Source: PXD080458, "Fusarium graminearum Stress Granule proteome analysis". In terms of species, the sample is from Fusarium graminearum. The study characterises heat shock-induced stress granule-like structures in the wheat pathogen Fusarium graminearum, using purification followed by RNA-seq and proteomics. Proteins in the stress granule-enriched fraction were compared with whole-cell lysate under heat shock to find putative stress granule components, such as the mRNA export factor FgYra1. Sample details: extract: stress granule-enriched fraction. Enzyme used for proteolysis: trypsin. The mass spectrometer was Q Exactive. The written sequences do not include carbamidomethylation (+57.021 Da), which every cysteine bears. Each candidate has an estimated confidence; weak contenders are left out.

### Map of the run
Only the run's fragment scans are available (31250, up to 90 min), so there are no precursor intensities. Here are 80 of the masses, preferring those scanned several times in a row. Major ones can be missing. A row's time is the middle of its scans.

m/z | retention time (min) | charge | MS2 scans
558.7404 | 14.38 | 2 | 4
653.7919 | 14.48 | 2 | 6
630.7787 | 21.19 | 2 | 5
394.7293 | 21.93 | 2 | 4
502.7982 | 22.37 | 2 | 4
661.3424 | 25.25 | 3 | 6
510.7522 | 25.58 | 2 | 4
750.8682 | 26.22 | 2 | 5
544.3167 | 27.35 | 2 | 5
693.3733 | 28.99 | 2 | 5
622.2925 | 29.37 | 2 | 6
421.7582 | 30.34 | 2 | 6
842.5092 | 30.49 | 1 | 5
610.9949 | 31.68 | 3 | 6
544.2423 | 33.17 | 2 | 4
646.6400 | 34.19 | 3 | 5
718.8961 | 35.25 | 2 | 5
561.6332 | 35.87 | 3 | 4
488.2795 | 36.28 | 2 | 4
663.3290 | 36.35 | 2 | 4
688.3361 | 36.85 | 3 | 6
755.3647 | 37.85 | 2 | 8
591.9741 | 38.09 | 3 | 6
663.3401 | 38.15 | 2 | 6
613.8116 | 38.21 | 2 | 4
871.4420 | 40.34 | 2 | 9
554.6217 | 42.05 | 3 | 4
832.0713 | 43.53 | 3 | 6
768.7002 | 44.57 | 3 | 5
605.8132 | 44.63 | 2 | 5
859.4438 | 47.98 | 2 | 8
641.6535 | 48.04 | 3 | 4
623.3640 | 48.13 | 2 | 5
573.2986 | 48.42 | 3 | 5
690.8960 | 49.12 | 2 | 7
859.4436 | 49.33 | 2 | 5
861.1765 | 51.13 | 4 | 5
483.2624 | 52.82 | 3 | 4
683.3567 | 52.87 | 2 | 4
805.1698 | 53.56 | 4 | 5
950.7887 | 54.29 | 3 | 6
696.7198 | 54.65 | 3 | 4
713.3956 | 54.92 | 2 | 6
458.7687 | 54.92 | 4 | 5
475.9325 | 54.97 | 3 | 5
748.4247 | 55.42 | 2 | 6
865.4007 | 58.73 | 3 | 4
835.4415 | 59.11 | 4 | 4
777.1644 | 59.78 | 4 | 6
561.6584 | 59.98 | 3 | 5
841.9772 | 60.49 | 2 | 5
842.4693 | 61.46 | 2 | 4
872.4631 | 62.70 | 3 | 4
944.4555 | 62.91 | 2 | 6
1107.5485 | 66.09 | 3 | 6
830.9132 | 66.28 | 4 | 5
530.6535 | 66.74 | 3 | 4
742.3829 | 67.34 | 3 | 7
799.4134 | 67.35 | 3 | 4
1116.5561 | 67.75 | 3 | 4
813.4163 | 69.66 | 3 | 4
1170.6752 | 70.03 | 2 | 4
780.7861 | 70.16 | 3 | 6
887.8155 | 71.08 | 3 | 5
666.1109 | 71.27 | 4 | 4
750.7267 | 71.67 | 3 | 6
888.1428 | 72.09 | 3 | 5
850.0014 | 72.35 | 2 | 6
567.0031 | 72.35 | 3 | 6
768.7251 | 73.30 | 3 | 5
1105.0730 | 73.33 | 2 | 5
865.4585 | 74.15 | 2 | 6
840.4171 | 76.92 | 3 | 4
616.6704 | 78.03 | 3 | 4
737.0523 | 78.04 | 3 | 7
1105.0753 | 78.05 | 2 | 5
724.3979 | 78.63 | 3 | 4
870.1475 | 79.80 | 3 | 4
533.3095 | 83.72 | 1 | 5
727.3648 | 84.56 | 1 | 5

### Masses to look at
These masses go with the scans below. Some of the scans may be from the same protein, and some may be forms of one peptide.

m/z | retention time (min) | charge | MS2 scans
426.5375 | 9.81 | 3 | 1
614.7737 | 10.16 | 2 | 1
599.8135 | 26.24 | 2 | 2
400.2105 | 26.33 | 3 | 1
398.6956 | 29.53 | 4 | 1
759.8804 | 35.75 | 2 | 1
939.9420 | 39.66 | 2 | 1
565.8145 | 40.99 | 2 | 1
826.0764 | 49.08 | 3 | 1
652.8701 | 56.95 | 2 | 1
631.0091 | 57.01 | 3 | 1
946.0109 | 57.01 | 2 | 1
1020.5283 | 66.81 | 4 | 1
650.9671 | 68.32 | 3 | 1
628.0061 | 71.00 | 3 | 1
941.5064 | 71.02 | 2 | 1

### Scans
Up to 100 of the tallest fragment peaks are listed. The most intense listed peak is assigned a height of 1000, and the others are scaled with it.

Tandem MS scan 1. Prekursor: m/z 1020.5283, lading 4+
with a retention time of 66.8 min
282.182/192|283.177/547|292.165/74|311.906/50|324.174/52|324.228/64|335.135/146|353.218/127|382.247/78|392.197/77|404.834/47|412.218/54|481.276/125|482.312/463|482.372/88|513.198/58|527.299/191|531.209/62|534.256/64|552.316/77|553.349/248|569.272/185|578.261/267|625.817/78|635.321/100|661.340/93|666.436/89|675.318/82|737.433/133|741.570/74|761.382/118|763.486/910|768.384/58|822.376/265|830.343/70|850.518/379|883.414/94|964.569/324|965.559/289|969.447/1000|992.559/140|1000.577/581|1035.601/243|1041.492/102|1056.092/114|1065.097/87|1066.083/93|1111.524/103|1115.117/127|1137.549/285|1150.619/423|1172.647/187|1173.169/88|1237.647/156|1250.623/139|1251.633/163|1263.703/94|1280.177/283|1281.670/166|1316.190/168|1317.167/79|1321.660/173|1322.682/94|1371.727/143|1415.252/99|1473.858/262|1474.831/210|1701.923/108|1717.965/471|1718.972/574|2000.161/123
Candidate sequences:
  GNYKDPFFPAIAQASEDVEPGKPFPLLDANSPLAPIPR: near certain
Protein: Deacetylase sirtuin-type domain-containing protein (FUG_LOCUS89511, A0A2H3GPG7, Gibberella zeae)
Peak assignments: 282.182 is int. PAI, 283.177 is int. PGK, 292.165 is int. YK, 324.228 is int. PLL, 335.135 is b3, 353.218 is int. PAIA, 382.247 is y7^2+, 392.197 is int. PFF, 412.218 is int. EPGK, 481.276 is int. PAIAQ, 482.312 is y4, 527.299 is int. PGKPF, 552.316 is int. PAIAQA, 553.349 is y5, 569.272 is b10^2+, 578.261 is b5, 625.817 is b11^2+, 661.340 is b12^2+, 666.436 is y6, 675.318 is b6, 737.433 is y14^2+, 763.486 is y7, 822.376 is b7, 850.518 is y8, 964.569 is y9, 969.447 is b8, 1000.577 is y19^2+, 1035.601 is y10, 1056.092 is y20-H2O^2+, 1065.097 is y20^2+, 1137.549 is b10, 1150.619 is y11, 1250.623 is b11, 1251.633 is b11 M+1, 1263.703 is y12, 1280.177 is y24^2+, 1321.660 is b12, 1415.252 is y27^2+, 1473.858 is y14, 1717.965 is y16, 1718.972 is y16 M+1, 2000.161 is y19

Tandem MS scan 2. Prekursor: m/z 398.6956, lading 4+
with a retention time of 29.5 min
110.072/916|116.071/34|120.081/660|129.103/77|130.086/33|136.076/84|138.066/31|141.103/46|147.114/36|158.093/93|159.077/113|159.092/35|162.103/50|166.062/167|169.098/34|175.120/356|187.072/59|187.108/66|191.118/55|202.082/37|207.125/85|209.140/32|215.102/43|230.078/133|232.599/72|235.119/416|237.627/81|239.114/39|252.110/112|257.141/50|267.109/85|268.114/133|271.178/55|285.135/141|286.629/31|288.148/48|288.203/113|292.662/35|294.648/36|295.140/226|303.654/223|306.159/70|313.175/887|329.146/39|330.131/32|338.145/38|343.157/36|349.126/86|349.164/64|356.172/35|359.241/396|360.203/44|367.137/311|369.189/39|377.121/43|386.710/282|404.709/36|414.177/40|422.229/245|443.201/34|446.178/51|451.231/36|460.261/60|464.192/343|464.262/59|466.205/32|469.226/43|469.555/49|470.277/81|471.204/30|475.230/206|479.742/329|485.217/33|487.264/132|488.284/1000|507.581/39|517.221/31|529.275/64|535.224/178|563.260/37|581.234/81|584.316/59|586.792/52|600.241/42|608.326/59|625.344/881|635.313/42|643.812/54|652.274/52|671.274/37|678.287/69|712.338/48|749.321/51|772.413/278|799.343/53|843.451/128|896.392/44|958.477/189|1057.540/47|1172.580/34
Candidate sequences:
  APHNDVDAFHEALR: near certain
Protein: Deacetylase sirtuin-type domain-containing protein (FUG_LOCUS89511, A0A2H3GPG7, Gibberella zeae)
Peak assignments: 110.072 is imm H, 120.081 is imm F, 141.103 is a2, 158.093 is y1-NH3, 159.077 is int. DA-CO, 169.098 is b2, 175.120 is y1, 187.072 is int. DA, 187.108 is int. DV-CO, 202.082 is int. ND-CO, 207.125 is int. PH-CO, 215.102 is int. DV, 230.078 is int. ND, 235.119 is int. PH, 239.114 is int. HE-CO, 252.110 is int. HN, 257.141 is int. FH-CO, 267.109 is int. HE, 271.178 is y2-NH3, 285.135 is int. FH, 288.148 is b3-H2O, 288.203 is y2, 306.159 is b3, 313.175 is y5^2+, 329.146 is int. NDV, 330.131 is int. DVD, 338.145 is int. HEA, 349.164 is int. PHN, 356.172 is int. AFH, 359.241 is y3, 367.137 is int. HND, 386.710 is y6^2+, 414.177 is int. FHE, 422.229 is y7^2+, 451.231 is int. HEAL, 464.192 is int. PHND, 466.205 is int. HNDV, 470.277 is y4-H2O, 475.230 is y12^3+, 479.742 is y8^2+, 485.217 is int. AFHE, 488.284 is y4, 507.581 is y13^3+, 517.221 is b5-H2O, 529.275 is y9^2+, 535.224 is b5, 563.260 is int. PHNDV, 586.792 is y10^2+, 625.344 is y5, 643.812 is y11^2+, 678.287 is int. PHNDVD, 712.338 is y12^2+, 749.321 is b7, 772.413 is y6, 843.451 is y7, 958.477 is y8, 1057.540 is y9, 1172.580 is y10

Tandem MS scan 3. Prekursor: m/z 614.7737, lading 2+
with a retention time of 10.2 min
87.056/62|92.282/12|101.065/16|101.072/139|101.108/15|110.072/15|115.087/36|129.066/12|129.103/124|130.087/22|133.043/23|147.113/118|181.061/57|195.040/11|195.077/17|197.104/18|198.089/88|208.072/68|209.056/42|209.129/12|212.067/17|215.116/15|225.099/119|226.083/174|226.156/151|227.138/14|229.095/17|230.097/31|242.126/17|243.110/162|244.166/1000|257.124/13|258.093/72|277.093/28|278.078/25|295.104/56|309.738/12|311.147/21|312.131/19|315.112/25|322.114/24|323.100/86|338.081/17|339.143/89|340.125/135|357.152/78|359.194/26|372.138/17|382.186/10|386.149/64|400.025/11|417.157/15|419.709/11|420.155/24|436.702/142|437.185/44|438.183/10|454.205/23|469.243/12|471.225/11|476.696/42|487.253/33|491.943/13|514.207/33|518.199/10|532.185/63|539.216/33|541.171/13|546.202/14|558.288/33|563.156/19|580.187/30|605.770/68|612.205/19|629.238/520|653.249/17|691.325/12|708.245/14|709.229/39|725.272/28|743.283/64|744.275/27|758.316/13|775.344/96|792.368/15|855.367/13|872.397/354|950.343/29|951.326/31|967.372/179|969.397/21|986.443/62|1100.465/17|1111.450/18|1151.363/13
Candidate sequences:
  QNNPCGAQDPK: near certain
Protein: DUF7707 domain-containing protein (FUG_LOCUS392073, A0A2H3GMV7, Gibberella zeae)
Peak assignments: 87.056 is imm N, 101.072 is a1, 101.108 is imm K, 129.066 is int. GA, 129.103 is y1-H2O, 130.087 is y1-NH3, 133.043 is imm C(cam), 147.113 is y1, 215.116 is a2, 225.099 is b2-H2O, 226.083 is b2-NH3, 226.156 is y2-H2O, 227.138 is y2-NH3, 229.095 is int. NN, 230.097 is int. PC-CO, 243.110 is b2, 244.166 is y2, 257.124 is int. GAQ, 258.093 is int. PC, 315.112 is int. PCG, 339.143 is b3-H2O, 340.125 is b3-NH3, 357.152 is b3, 359.194 is y3, 372.138 is int. NPC, 386.149 is int. PCGA, 417.157 is int. CGAQ, 436.702 is y8^2+, 454.205 is b4, 469.243 is y4-H2O, 487.253 is y4, 514.207 is int. PCGAQ, 558.288 is y5, 605.770 is precursor-H2O^2+, 629.238 is int. PCGAQD, 653.249 is b6-H2O, 725.272 is b7-NH3, 758.316 is y7-NH3, 775.344 is y7, 855.367 is y8-NH3, 872.397 is y8, 967.372 is b9-H2O, 986.443 is y9

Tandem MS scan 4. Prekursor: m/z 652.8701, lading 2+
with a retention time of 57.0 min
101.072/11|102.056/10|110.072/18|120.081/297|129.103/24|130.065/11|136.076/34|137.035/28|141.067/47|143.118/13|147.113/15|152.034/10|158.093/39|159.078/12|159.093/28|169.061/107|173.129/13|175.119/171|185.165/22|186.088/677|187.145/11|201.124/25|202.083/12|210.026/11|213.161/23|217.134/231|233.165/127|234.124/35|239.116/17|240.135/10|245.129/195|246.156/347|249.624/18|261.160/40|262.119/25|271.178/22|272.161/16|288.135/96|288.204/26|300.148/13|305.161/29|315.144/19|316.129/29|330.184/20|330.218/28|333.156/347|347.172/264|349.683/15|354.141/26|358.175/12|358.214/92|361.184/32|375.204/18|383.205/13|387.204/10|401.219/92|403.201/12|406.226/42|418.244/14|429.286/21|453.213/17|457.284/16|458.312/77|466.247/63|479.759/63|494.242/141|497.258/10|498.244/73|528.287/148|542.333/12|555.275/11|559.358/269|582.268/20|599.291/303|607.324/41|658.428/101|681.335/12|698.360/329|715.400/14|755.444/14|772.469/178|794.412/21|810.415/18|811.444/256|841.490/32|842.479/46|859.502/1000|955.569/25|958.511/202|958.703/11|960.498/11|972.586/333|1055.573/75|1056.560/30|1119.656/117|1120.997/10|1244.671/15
Candidate sequences:
  ANFISNVTGLIR: near certain
Protein: Uncharacterized protein (FUG_LOCUS289719, A0A2H3GEV5, Gibberella zeae)
Peak assignments: 120.081 is imm F, 141.067 is int. TG-H2O, 158.093 is a2, 159.078 is int. TG, 169.061 is b2-NH3, 173.129 is int. IS-CO, 175.119 is y1, 186.088 is b2, 201.124 is int. IS, 202.083 is int. SN, 233.165 is int. FI-CO, 234.124 is int. NF-CO, 261.160 is int. FI, 262.119 is int. NF, 271.178 is y2-NH3, 272.161 is int. TGL, 288.204 is y2, 305.161 is a3, 315.144 is b3-H2O, 316.129 is b3-NH3, 333.156 is b3, 375.204 is int. NFI, 458.312 is y4, 542.333 is y5-NH3, 559.358 is y5, 658.428 is y6, 755.444 is y7-NH3, 772.469 is y7, 841.490 is y8-H2O, 842.479 is y8-NH3, 859.502 is y8, 972.586 is y9, 1119.656 is y10

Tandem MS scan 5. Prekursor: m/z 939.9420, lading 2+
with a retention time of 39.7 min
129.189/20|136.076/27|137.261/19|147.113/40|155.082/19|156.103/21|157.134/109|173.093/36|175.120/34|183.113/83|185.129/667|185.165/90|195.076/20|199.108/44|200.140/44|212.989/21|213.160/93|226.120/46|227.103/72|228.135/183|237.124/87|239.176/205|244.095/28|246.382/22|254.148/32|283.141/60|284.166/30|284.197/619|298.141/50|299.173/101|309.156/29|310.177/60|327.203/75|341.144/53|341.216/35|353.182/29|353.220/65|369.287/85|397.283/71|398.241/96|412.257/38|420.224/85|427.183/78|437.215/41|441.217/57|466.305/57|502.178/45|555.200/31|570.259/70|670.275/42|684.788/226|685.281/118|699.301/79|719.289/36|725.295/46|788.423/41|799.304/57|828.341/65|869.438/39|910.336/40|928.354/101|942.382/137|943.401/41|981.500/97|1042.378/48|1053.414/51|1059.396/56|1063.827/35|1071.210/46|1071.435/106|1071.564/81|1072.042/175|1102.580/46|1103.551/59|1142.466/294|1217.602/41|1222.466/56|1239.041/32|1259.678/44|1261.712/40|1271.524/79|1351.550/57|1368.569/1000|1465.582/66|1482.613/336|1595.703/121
Candidate sequences:
  IAVINPEAENEEEMYK: near certain
Protein: Deacetylase sirtuin-type domain-containing protein (FUG_LOCUS89511, A0A2H3GPG7, Gibberella zeae)
Peak assignments: 136.076 is imm Y, 147.113 is y1, 157.134 is a2, 185.129 is b2, 185.165 is int. VI-CO, 199.108 is int. PE-CO, 200.140 is int. IN-CO, 213.160 is int. VI, 227.103 is int. PE, 228.135 is int. IN, 244.095 is int. EN, 284.197 is b3, 298.141 is int. PEA, 310.177 is y2, 327.203 is int. VIN, 341.144 is int. NPE, 369.287 is a4, 397.283 is b4, 398.241 is int. AVIN, 427.183 is int. PEAE, 441.217 is y3, 502.178 is int. ENEE, 570.259 is y4, 684.788 is y11^2+, 699.301 is y5, 828.341 is y6, 942.382 is y7, 1053.414 is y8-H2O, 1071.435 is y8, 1142.466 is y9, 1271.524 is y10, 1351.550 is y11-NH3, 1368.569 is y11, 1465.582 is y12-NH3, 1482.613 is y12, 1595.703 is y13

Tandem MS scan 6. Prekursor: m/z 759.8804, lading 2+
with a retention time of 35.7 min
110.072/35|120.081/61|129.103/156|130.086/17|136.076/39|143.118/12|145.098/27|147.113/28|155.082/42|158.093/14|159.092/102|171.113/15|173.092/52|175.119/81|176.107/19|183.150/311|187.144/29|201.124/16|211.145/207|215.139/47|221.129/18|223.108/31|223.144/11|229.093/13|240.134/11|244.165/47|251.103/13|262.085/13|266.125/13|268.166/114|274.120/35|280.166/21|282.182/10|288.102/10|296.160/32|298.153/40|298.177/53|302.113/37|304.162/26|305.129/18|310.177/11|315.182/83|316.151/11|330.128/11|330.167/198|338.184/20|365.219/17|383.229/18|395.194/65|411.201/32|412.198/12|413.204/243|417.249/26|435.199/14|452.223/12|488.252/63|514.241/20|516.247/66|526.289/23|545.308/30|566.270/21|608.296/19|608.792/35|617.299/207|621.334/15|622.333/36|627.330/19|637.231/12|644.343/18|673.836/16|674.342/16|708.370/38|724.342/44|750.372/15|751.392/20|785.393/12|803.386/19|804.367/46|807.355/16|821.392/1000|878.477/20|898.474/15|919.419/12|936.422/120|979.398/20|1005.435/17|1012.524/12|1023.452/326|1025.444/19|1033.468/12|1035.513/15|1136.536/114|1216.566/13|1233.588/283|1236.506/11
Candidate sequences:
  ATLPLSDPSANNYR: near certain
Protein: Uncharacterized protein (FUG_LOCUS289719, A0A2H3GEV5, Gibberella zeae)
Peak assignments: 136.076 is imm Y, 145.098 is a2, 155.082 is b2-H2O, 158.093 is y1-NH3, 173.092 is b2, 175.119 is y1, 183.150 is int. LP-CO, 187.144 is int. TL-CO, 201.124 is int. LS, 211.145 is int. LP, 215.139 is int. TL, 229.093 is int. NN, 268.166 is b3-H2O, 280.166 is int. PLS-H2O, 298.177 is int. PLS, 316.151 is int. LSD, 338.184 is y2, 365.219 is b4-H2O, 383.229 is b4, 411.201 is y7^2+, 413.204 is int. PLSD, 435.199 is y3-NH3, 452.223 is y3, 566.270 is y4, 608.296 is y11-H2O^2+, 617.299 is y11^2+, 673.836 is y12^2+, 674.342 is y12^2+ M+1, 724.342 is y6, 803.386 is y7-H2O, 804.367 is y7-NH3, 821.392 is y7, 936.422 is y8, 1005.435 is y9-H2O, 1023.452 is y9, 1136.536 is y10, 1216.566 is y11-NH3, 1233.588 is y11

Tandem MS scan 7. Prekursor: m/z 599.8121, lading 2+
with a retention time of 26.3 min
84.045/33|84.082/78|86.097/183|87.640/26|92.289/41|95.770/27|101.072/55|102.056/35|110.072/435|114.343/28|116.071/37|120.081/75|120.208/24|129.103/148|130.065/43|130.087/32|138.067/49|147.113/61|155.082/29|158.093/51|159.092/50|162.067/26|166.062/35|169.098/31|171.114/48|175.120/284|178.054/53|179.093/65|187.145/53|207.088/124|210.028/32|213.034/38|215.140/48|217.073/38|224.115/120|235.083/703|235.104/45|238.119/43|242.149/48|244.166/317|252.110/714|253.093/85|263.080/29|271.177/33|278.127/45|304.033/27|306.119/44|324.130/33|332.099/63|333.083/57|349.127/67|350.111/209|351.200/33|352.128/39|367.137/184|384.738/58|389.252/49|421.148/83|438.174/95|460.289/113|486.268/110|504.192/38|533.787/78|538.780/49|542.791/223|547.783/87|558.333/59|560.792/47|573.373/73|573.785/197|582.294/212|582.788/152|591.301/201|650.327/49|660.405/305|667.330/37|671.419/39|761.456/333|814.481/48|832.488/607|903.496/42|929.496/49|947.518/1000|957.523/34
Candidate sequences:
  NHDATSLATLR: near certain
Protein: Deacetylase sirtuin-type domain-containing protein (FUG_LOCUS89511, A0A2H3GPG7, Gibberella zeae)
Peak assignments: 86.097 is imm L/I, 110.072 is imm H, 158.093 is y1-NH3, 175.120 is y1, 187.145 is int. TL-CO, 215.140 is int. TL, 224.115 is a2, 235.083 is b2-NH3, 252.110 is b2, 253.093 is int. HD, 271.177 is y2-NH3, 324.130 is int. HDA, 349.127 is b3-H2O, 350.111 is b3-NH3, 367.137 is b3, 389.252 is y3, 421.148 is b4-NH3, 438.174 is b4, 460.289 is y4, 533.787 is y10-H2O^2+, 542.791 is y10^2+, 573.373 is y5, 591.301 is precursor-NH3^2+, 660.405 is y6, 761.456 is y7, 814.481 is y8-H2O, 832.488 is y8, 947.518 is y9

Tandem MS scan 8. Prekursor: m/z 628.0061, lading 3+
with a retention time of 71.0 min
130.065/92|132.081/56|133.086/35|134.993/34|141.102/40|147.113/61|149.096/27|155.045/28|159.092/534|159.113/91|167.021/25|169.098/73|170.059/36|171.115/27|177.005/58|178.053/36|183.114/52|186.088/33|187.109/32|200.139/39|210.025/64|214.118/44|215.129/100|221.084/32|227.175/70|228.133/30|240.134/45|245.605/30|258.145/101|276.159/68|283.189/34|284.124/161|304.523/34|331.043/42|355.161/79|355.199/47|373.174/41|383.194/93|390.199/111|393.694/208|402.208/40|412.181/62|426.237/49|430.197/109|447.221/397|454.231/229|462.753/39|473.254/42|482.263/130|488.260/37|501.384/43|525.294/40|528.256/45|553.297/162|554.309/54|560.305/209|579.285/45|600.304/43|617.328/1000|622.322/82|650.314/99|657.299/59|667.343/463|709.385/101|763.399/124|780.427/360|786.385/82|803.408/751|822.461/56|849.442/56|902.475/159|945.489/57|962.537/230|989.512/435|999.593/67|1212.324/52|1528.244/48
Candidate sequences:
  APADVVNLLSVWGLGNEK: near certain
Protein: Uncharacterized protein (FUG_LOCUS289719, A0A2H3GEV5, Gibberella zeae)
Peak assignments: 141.102 is a2, 147.113 is y1, 159.092 is imm W, 159.113 is int. SV-CO, 169.098 is b2, 171.115 is int. GL, 187.109 is int. SV, 200.139 is int. NL-CO, 214.118 is int. VN, 227.175 is int. LL, 228.133 is int. NL, 240.134 is b3, 258.145 is y2-H2O, 276.159 is y2, 284.124 is int. PAD, 355.161 is b4, 373.174 is y3-NH3, 383.194 is int. PADV, 390.199 is y3, 393.694 is y7-NH3^2+, 402.208 is y7^2+, 426.237 is a5, 430.197 is y4-NH3, 447.221 is y4, 454.231 is b5, 482.263 is int. PADVV, 553.297 is b6, 560.305 is y5, 600.304 is y6-NH3, 617.328 is y6, 650.314 is b7-NH3, 667.343 is b7, 763.399 is b8-NH3, 780.427 is b8, 786.385 is y7-NH3, 803.408 is y7, 902.475 is y8, 962.537 is b10-H2O, 989.512 is y9

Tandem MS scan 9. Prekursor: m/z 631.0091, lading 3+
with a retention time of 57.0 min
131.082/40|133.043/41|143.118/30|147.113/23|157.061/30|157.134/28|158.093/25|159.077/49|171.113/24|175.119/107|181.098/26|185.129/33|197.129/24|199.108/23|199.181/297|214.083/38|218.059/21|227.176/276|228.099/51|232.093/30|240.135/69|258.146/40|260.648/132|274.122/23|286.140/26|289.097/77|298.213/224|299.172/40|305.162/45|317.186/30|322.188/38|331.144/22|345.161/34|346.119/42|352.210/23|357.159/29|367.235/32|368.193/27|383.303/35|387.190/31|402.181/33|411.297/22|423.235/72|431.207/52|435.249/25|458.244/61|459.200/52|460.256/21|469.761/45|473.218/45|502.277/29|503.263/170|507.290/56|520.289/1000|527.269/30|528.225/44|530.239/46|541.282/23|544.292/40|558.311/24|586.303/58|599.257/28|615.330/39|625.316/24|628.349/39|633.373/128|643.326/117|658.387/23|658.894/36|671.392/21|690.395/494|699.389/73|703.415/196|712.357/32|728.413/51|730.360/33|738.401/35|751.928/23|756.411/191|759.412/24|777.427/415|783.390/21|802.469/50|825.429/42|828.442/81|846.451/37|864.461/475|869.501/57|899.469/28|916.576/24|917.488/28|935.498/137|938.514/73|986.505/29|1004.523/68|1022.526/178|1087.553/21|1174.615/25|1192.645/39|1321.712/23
Candidate sequences:
  ILALCGAGLSASSGLPTFR: near certain
Protein: Deacetylase sirtuin-type domain-containing protein (FUG_LOCUS89511, A0A2H3GPG7, Gibberella zeae)
Peak assignments: 131.082 is int. SA-CO, 133.043 is imm C(cam), 143.118 is int. GL-CO, 157.134 is int. LA-CO, 158.093 is y1-NH3, 159.077 is int. SA, 171.113 is int. GL, 175.119 is y1, 181.098 is int. PT-H2O, 185.129 is int. LA, 199.108 is int. PT, 199.181 is a2, 214.083 is int. SSG-H2O, 218.059 is int. CG, 227.176 is b2, 232.093 is int. SSG, 240.135 is int. GLS-H2O, 258.146 is int. GLS, 260.648 is y4^2+, 274.122 is int. LC, 289.097 is int. CGA, 298.213 is b3, 299.172 is int. GAGL, 305.162 is y2-NH3, 322.188 is y2, 331.144 is int. LCG, 345.161 is int. ALC, 346.119 is int. CGAG, 383.303 is a4, 402.181 is int. ALCG, 411.297 is b4, 423.235 is y3, 458.244 is int. LALC, 502.277 is y4-H2O, 503.263 is y4-NH3, 520.289 is y4, 628.349 is b6, 633.373 is y5, 671.392 is a7, 690.395 is y6, 699.389 is b7, 728.413 is a8, 738.401 is b8-H2O, 756.411 is b8, 759.412 is y7-H2O, 777.427 is y7, 846.451 is y8-H2O, 864.461 is y8, 869.501 is b9, 917.488 is y9-H2O, 935.498 is y9, 938.514 is b10-H2O, 1004.523 is y10-H2O, 1022.526 is y10, 1174.615 is y12-H2O, 1192.645 is y12

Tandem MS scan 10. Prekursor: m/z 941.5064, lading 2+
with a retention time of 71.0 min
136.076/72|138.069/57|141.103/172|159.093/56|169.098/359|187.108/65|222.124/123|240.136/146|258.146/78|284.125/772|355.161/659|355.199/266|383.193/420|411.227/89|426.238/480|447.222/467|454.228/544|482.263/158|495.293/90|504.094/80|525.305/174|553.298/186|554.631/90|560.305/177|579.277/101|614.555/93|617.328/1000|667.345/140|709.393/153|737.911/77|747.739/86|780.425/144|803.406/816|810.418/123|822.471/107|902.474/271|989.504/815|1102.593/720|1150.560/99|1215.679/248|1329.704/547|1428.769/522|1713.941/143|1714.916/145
Same neutral mass as scan 8, in a different charge state and at about the same time. Shared peaks include that scan's b7, b8, y4, y5, y6, y7, y8 and y9.
Candidate sequences:
  APADVVNLLSVWGLGNEK: near certain
Protein: Uncharacterized protein (FUG_LOCUS289719, A0A2H3GEV5, Gibberella zeae)
Peak assignments: 141.103 is a2, 159.093 is imm W, 169.098 is b2, 187.108 is int. SV, 222.124 is b3-H2O, 240.136 is b3, 258.146 is y2-H2O, 284.125 is int. PAD, 355.161 is b4, 383.193 is int. PADV, 426.238 is a5, 447.222 is y4, 454.228 is b5, 482.263 is int. PADVV, 525.305 is a6, 553.298 is b6, 560.305 is y5, 617.328 is y6, 667.345 is b7, 780.425 is b8, 803.406 is y7, 902.474 is y8, 989.504 is y9, 1102.593 is y10, 1215.679 is y11, 1329.704 is y12, 1428.769 is y13, 1713.941 is y16

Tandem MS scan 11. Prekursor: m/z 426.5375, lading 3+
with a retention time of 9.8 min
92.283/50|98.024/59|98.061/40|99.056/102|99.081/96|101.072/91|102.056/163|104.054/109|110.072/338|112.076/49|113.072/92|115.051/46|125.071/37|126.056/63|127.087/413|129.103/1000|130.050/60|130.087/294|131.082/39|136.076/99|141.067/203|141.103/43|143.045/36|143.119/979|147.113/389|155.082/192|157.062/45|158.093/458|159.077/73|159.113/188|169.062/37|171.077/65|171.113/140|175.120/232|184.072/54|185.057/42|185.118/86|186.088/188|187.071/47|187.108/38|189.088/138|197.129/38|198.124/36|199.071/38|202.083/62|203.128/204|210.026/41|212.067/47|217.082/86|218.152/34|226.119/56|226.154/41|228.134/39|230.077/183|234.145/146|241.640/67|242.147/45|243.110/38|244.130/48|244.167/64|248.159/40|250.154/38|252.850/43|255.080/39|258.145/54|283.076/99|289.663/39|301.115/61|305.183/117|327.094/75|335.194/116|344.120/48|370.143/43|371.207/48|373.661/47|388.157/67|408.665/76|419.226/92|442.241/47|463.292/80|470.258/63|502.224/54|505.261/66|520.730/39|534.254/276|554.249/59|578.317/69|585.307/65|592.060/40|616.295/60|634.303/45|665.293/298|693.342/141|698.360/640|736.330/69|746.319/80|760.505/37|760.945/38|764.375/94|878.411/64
Candidate sequences:
  GLNDNADDKSTK: near certain
Protein: Uncharacterized protein (FUG_LOCUS289719, A0A2H3GEV5, Gibberella zeae)
Peak assignments: 129.103 is y1-H2O, 130.087 is y1-NH3, 143.119 is a2, 147.113 is y1, 171.113 is b2, 248.159 is y2, 289.663 is y5^2+, 301.115 is int. DNA, 335.194 is y3, 344.120 is int. NDN, 463.292 is y4, 554.249 is y10^2+, 578.317 is y5, 693.342 is y6, 764.375 is y7, 878.411 is y8

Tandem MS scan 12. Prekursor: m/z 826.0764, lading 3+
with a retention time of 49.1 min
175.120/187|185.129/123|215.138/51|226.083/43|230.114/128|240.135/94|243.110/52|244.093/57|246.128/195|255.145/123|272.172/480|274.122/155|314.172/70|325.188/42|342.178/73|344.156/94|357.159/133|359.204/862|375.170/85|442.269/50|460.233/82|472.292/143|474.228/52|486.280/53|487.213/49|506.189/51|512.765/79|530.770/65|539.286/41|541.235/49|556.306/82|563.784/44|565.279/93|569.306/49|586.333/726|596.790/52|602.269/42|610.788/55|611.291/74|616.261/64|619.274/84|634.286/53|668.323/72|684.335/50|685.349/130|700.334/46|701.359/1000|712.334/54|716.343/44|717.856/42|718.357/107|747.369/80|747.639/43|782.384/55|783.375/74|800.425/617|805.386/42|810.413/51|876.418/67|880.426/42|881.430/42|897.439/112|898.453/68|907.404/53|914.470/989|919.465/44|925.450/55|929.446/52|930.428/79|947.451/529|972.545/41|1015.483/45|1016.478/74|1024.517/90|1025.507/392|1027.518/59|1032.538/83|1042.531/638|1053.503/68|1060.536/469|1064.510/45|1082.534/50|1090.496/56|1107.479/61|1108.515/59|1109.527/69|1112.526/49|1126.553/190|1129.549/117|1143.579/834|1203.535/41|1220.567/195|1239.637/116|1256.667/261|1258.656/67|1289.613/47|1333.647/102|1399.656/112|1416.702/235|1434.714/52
Candidate sequences:
  LAEKNEDFLCLTQNVDNISPR: near certain
Protein: Deacetylase sirtuin-type domain-containing protein (FUG_LOCUS89511, A0A2H3GPG7, Gibberella zeae)
Peak assignments: 175.120 is y1, 185.129 is b2, 215.138 is int. LT, 226.083 is int. NE-H2O, 230.114 is int. TQ, 243.110 is int. QN, 244.093 is int. NE, 246.128 is int. LC-CO, 255.145 is y2-NH3, 272.172 is y2, 274.122 is int. LC, 314.172 is b3, 342.178 is y3-NH3, 344.156 is int. TQN, 357.159 is int. CLT-H2O, 359.204 is y3, 375.170 is int. CLT, 442.269 is b4, 472.292 is y4, 474.228 is b8^2+, 487.213 is int. KNED, 506.189 is int. NEDF, 512.765 is y9-H2O^2+, 530.770 is b9^2+, 539.286 is b5-NH3, 556.306 is b5, 563.784 is y10-NH3^2+, 569.306 is y5-NH3, 586.333 is y5, 602.269 is b10-NH3^2+, 610.788 is b10^2+, 611.291 is b10^2+ M+1, 668.323 is b6-NH3, 684.335 is y6-NH3, 685.349 is b6, 700.334 is y12-NH3^2+, 701.359 is y6, 717.856 is b12^2+, 800.425 is y7, 897.439 is y8-NH3, 914.470 is y8, 929.446 is b8-H2O, 930.428 is b8-NH3, 947.451 is b8, 1024.517 is y9-H2O, 1025.507 is y9-NH3, 1032.538 is a9, 1042.531 is y9, 1060.536 is b9, 1126.553 is y10-NH3, 1143.579 is y10, 1203.535 is b10-NH3, 1220.567 is b10, 1239.637 is y11-NH3, 1256.667 is y11, 1333.647 is b11, 1399.656 is y12-NH3, 1416.702 is y12, 1434.714 is b12

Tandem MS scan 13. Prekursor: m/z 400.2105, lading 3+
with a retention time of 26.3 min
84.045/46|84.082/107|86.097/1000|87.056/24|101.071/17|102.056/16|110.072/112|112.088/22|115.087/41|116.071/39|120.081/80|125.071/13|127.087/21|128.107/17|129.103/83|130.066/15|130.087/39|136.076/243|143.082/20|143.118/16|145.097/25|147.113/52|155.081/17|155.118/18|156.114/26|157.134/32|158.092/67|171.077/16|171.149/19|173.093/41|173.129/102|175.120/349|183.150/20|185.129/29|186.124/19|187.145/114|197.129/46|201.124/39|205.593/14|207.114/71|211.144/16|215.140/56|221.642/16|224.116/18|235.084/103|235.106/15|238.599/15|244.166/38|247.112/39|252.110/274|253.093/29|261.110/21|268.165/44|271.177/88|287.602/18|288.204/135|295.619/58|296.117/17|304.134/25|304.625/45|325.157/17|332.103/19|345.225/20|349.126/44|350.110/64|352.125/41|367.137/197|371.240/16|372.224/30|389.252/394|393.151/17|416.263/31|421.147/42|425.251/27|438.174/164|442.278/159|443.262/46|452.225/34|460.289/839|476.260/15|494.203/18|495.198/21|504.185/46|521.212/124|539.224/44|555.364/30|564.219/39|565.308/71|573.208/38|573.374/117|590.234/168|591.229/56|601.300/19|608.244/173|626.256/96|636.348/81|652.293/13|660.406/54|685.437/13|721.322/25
The same neutral mass as scan 7, in a different charge state and at about the same time. The peaks in common include scan 7's b2, b3, b4, y1, y3, y4, y5 and y6.
Candidate sequences:
  NHDATSLATLR: near certain
Protein: Deacetylase sirtuin-type domain-containing protein (FUG_LOCUS89511, A0A2H3GPG7, Gibberella zeae)
Peak assignments: 86.097 is imm L/I, 87.056 is a1, 110.072 is imm H, 112.088 is imm R-NH3, 145.097 is int. AT-CO, 155.081 is int. AT-H2O, 157.134 is int. LA-CO, 158.092 is y1-NH3, 173.093 is int. AT, 173.129 is int. SL-CO, 175.120 is y1, 185.129 is int. LA, 186.124 is y3-H2O^2+, 187.145 is int. TL-CO, 197.129 is int. TL-H2O, 201.124 is int. SL, 215.140 is int. TL, 221.642 is y4-H2O^2+, 224.116 is a2, 235.084 is b2-NH3, 252.110 is b2, 253.093 is int. HD, 261.110 is b5-H2O^2+, 271.177 is y2-NH3, 288.204 is y2, 304.625 is b6-H2O^2+, 349.126 is b3-H2O, 350.110 is b3-NH3, 367.137 is b3, 371.240 is y3-H2O, 372.224 is y3-NH3, 389.252 is y3, 421.147 is b4-NH3, 438.174 is b4, 442.278 is y4-H2O, 443.262 is y4-NH3, 460.289 is y4, 521.212 is b5-H2O, 539.224 is b5, 555.364 is y5-H2O, 573.374 is y5, 608.244 is b6-H2O, 626.256 is b6, 660.406 is y6, 721.322 is b7-H2O

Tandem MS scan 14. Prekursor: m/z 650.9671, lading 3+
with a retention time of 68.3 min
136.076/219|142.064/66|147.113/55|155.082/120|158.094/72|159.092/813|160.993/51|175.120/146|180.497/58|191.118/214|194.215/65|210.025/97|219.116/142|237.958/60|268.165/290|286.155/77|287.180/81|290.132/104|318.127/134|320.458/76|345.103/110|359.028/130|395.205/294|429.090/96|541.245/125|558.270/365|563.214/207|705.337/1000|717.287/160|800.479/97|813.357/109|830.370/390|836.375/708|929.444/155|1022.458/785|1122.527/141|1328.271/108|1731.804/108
Candidate sequences:
  AFNDDPGLVWMFYGYR: near certain
Protein: Deacetylase sirtuin-type domain-containing protein (FUG_LOCUS89511, A0A2H3GPG7, Gibberella zeae)
Peak assignments: 136.076 is imm Y, 155.082 is int. PG, 158.094 is y1-NH3, 159.092 is imm W, 175.120 is y1, 191.118 is a2, 219.116 is b2, 268.165 is int. PGL, 286.155 is int. VW, 290.132 is int. WM-CO, 318.127 is int. WM, 345.103 is int. NDD, 395.205 is y3, 541.245 is y4-NH3, 558.270 is y4, 563.214 is b5, 705.337 is y5, 717.287 is b7, 813.357 is b8-NH3, 830.370 is b8, 836.375 is y6, 929.444 is b9, 1022.458 is y7

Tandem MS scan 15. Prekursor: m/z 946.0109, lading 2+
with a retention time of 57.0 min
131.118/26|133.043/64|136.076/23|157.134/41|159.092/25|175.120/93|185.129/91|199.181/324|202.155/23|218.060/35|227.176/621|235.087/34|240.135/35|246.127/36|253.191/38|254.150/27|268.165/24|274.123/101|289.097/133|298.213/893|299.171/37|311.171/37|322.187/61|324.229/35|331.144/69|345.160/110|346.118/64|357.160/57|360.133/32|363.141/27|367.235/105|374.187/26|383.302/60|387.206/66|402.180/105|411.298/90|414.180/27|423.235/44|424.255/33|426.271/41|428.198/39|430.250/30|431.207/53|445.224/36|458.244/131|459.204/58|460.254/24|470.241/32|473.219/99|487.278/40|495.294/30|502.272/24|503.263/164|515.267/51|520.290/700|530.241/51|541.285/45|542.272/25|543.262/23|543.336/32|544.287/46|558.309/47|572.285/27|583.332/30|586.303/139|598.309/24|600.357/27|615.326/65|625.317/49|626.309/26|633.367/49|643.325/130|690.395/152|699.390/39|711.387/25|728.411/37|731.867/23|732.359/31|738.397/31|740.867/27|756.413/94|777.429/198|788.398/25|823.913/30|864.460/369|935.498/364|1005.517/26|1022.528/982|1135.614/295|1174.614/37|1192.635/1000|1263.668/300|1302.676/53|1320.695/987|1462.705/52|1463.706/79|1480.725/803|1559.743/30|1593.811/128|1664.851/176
The same neutral mass as scan 9, in a different charge state and at about the same time. The peaks in common include that scan's y4, y5, y6, y7, y8, y9, y10 and y12.
Candidate sequences:
  ILALCGAGLSASSGLPTFR: near certain
Protein: Deacetylase sirtuin-type domain-containing protein (FUG_LOCUS89511, A0A2H3GPG7, Gibberella zeae)
Peak assignments: 133.043 is imm C(cam), 157.134 is int. LA-CO, 175.120 is y1, 185.129 is int. LA, 199.181 is a2, 218.060 is int. CG, 227.176 is b2, 246.127 is int. LC-CO, 268.165 is int. GLP, 274.123 is int. LC, 289.097 is int. CGA, 298.213 is b3, 299.171 is int. GAGL, 322.187 is y2, 331.144 is int. LCG, 345.160 is int. ALC, 346.118 is int. CGAG, 383.302 is a4, 402.180 is int. ALCG, 411.298 is b4, 423.235 is y3, 458.244 is int. LALC, 503.263 is y4-NH3, 520.290 is y4, 633.367 is y5, 690.395 is y6, 699.390 is b7, 728.411 is a8, 731.867 is y15-H2O^2+, 732.359 is y15-NH3^2+, 738.397 is b8-H2O, 740.867 is y15^2+, 756.413 is b8, 777.429 is y7, 788.398 is y16-H2O^2+, 864.460 is y8, 935.498 is y9, 1022.528 is y10, 1135.614 is y11, 1174.614 is y12-H2O, 1192.635 is y12, 1263.668 is y13, 1302.676 is y14-H2O, 1320.695 is y14, 1462.705 is y15-H2O, 1463.706 is y15-NH3, 1480.725 is y15, 1593.811 is y16, 1664.851 is y17

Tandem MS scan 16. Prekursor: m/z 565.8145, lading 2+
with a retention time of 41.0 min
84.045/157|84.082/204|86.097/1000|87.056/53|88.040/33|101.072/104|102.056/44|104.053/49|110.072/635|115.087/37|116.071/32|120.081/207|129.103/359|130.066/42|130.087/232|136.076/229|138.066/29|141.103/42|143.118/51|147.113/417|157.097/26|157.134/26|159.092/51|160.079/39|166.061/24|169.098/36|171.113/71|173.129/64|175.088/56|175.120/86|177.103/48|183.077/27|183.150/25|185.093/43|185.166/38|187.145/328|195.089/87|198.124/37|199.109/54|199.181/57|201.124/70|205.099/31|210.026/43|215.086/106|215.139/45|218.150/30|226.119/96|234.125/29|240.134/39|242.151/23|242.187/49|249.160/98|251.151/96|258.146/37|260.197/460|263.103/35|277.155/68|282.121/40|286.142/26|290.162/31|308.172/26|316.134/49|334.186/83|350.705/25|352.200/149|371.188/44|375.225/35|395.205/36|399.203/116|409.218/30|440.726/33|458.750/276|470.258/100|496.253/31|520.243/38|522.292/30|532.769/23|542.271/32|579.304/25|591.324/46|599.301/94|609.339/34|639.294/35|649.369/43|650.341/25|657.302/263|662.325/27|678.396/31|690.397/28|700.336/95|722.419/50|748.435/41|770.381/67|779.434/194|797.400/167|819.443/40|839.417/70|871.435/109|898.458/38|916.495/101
Candidate sequences:
  TLHGSLFDIK: near certain
Protein: Deacetylase sirtuin-type domain-containing protein (FUG_LOCUS89511, A0A2H3GPG7, Gibberella zeae)
Peak assignments: 84.082 is imm K-NH3, 86.097 is imm L/I, 88.040 is imm D, 110.072 is imm H, 120.081 is imm F, 129.103 is y1-H2O, 130.087 is y1-NH3, 147.113 is y1, 173.129 is int. SL-CO, 187.145 is a2, 195.089 is int. HG, 201.124 is int. SL, 215.139 is b2, 240.134 is int. GSL-H2O, 242.187 is y2-H2O, 251.151 is int. LH, 258.146 is int. GSL, 260.197 is y2, 263.103 is int. FD, 282.121 is int. HGS, 308.172 is int. LHG, 334.186 is b3-H2O, 352.200 is b3, 375.225 is y3, 395.205 is int. LHGS, 409.218 is b4, 458.750 is y8^2+, 496.253 is b5, 522.292 is y4, 591.324 is b6-H2O, 609.339 is b6, 722.419 is y6, 779.434 is y7, 871.435 is b8, 916.495 is y8

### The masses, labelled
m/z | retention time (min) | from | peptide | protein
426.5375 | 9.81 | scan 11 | GLNDNADDKSTK | Uncharacterized protein (A0A2H3GEV5)
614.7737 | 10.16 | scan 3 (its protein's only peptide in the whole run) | QNNPCGAQDPK | DUF7707 domain-containing protein (A0A2H3GMV7) (rests on one peptide)
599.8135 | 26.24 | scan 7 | NHDATSLATLR | Deacetylase sirtuin-type domain-containing protein (A0A2H3GPG7)
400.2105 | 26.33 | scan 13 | NHDATSLATLR | Deacetylase sirtuin-type domain-containing protein (A0A2H3GPG7)
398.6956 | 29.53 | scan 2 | APHNDVDAFHEALR | Deacetylase sirtuin-type domain-containing protein (A0A2H3GPG7)
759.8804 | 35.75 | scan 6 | ATLPLSDPSANNYR | Uncharacterized protein (A0A2H3GEV5)
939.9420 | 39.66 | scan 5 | IAVINPEAENEEEMYK | Deacetylase sirtuin-type domain-containing protein (A0A2H3GPG7)
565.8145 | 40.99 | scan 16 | TLHGSLFDIK | Deacetylase sirtuin-type domain-containing protein (A0A2H3GPG7)
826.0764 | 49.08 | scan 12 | LAEKNEDFLCLTQNVDNISPR | Deacetylase sirtuin-type domain-containing protein (A0A2H3GPG7)
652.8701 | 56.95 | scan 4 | ANFISNVTGLIR | Uncharacterized protein (A0A2H3GEV5)
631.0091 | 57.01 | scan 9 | ILALCGAGLSASSGLPTFR | Deacetylase sirtuin-type domain-containing protein (A0A2H3GPG7)
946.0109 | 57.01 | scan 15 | ILALCGAGLSASSGLPTFR | Deacetylase sirtuin-type domain-containing protein (A0A2H3GPG7)
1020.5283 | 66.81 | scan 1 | GNYKDPFFPAIAQASEDVEPGKPFPLLDANSPLAPIPR | Deacetylase sirtuin-type domain-containing protein (A0A2H3GPG7)
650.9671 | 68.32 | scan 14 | AFNDDPGLVWMFYGYR | Deacetylase sirtuin-type domain-containing protein (A0A2H3GPG7)
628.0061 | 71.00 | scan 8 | APADVVNLLSVWGLGNEK | Uncharacterized protein (A0A2H3GEV5)
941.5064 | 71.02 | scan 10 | APADVVNLLSVWGLGNEK | Uncharacterized protein (A0A2H3GEV5)

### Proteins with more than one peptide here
- Scans 1, 2, 5, 7, 9, 12, 13, 14, 15 and 16: 8 peptides of Deacetylase sirtuin-type domain-containing protein (FUG_LOCUS89511, A0A2H3GPG7, Gibberella zeae). These scans cover residues 32-45, 50-68, 76-102, 121-141, 151-160, 172-209 and 280-295 of its 327 residues.
- Scans 4, 6, 8, 10 and 11: 4 peptides of Uncharacterized protein (FUG_LOCUS289719, A0A2H3GEV5, Gibberella zeae). These scans cover residues 69-82, 158-169, 190-207 and 245-256 of its 308 residues.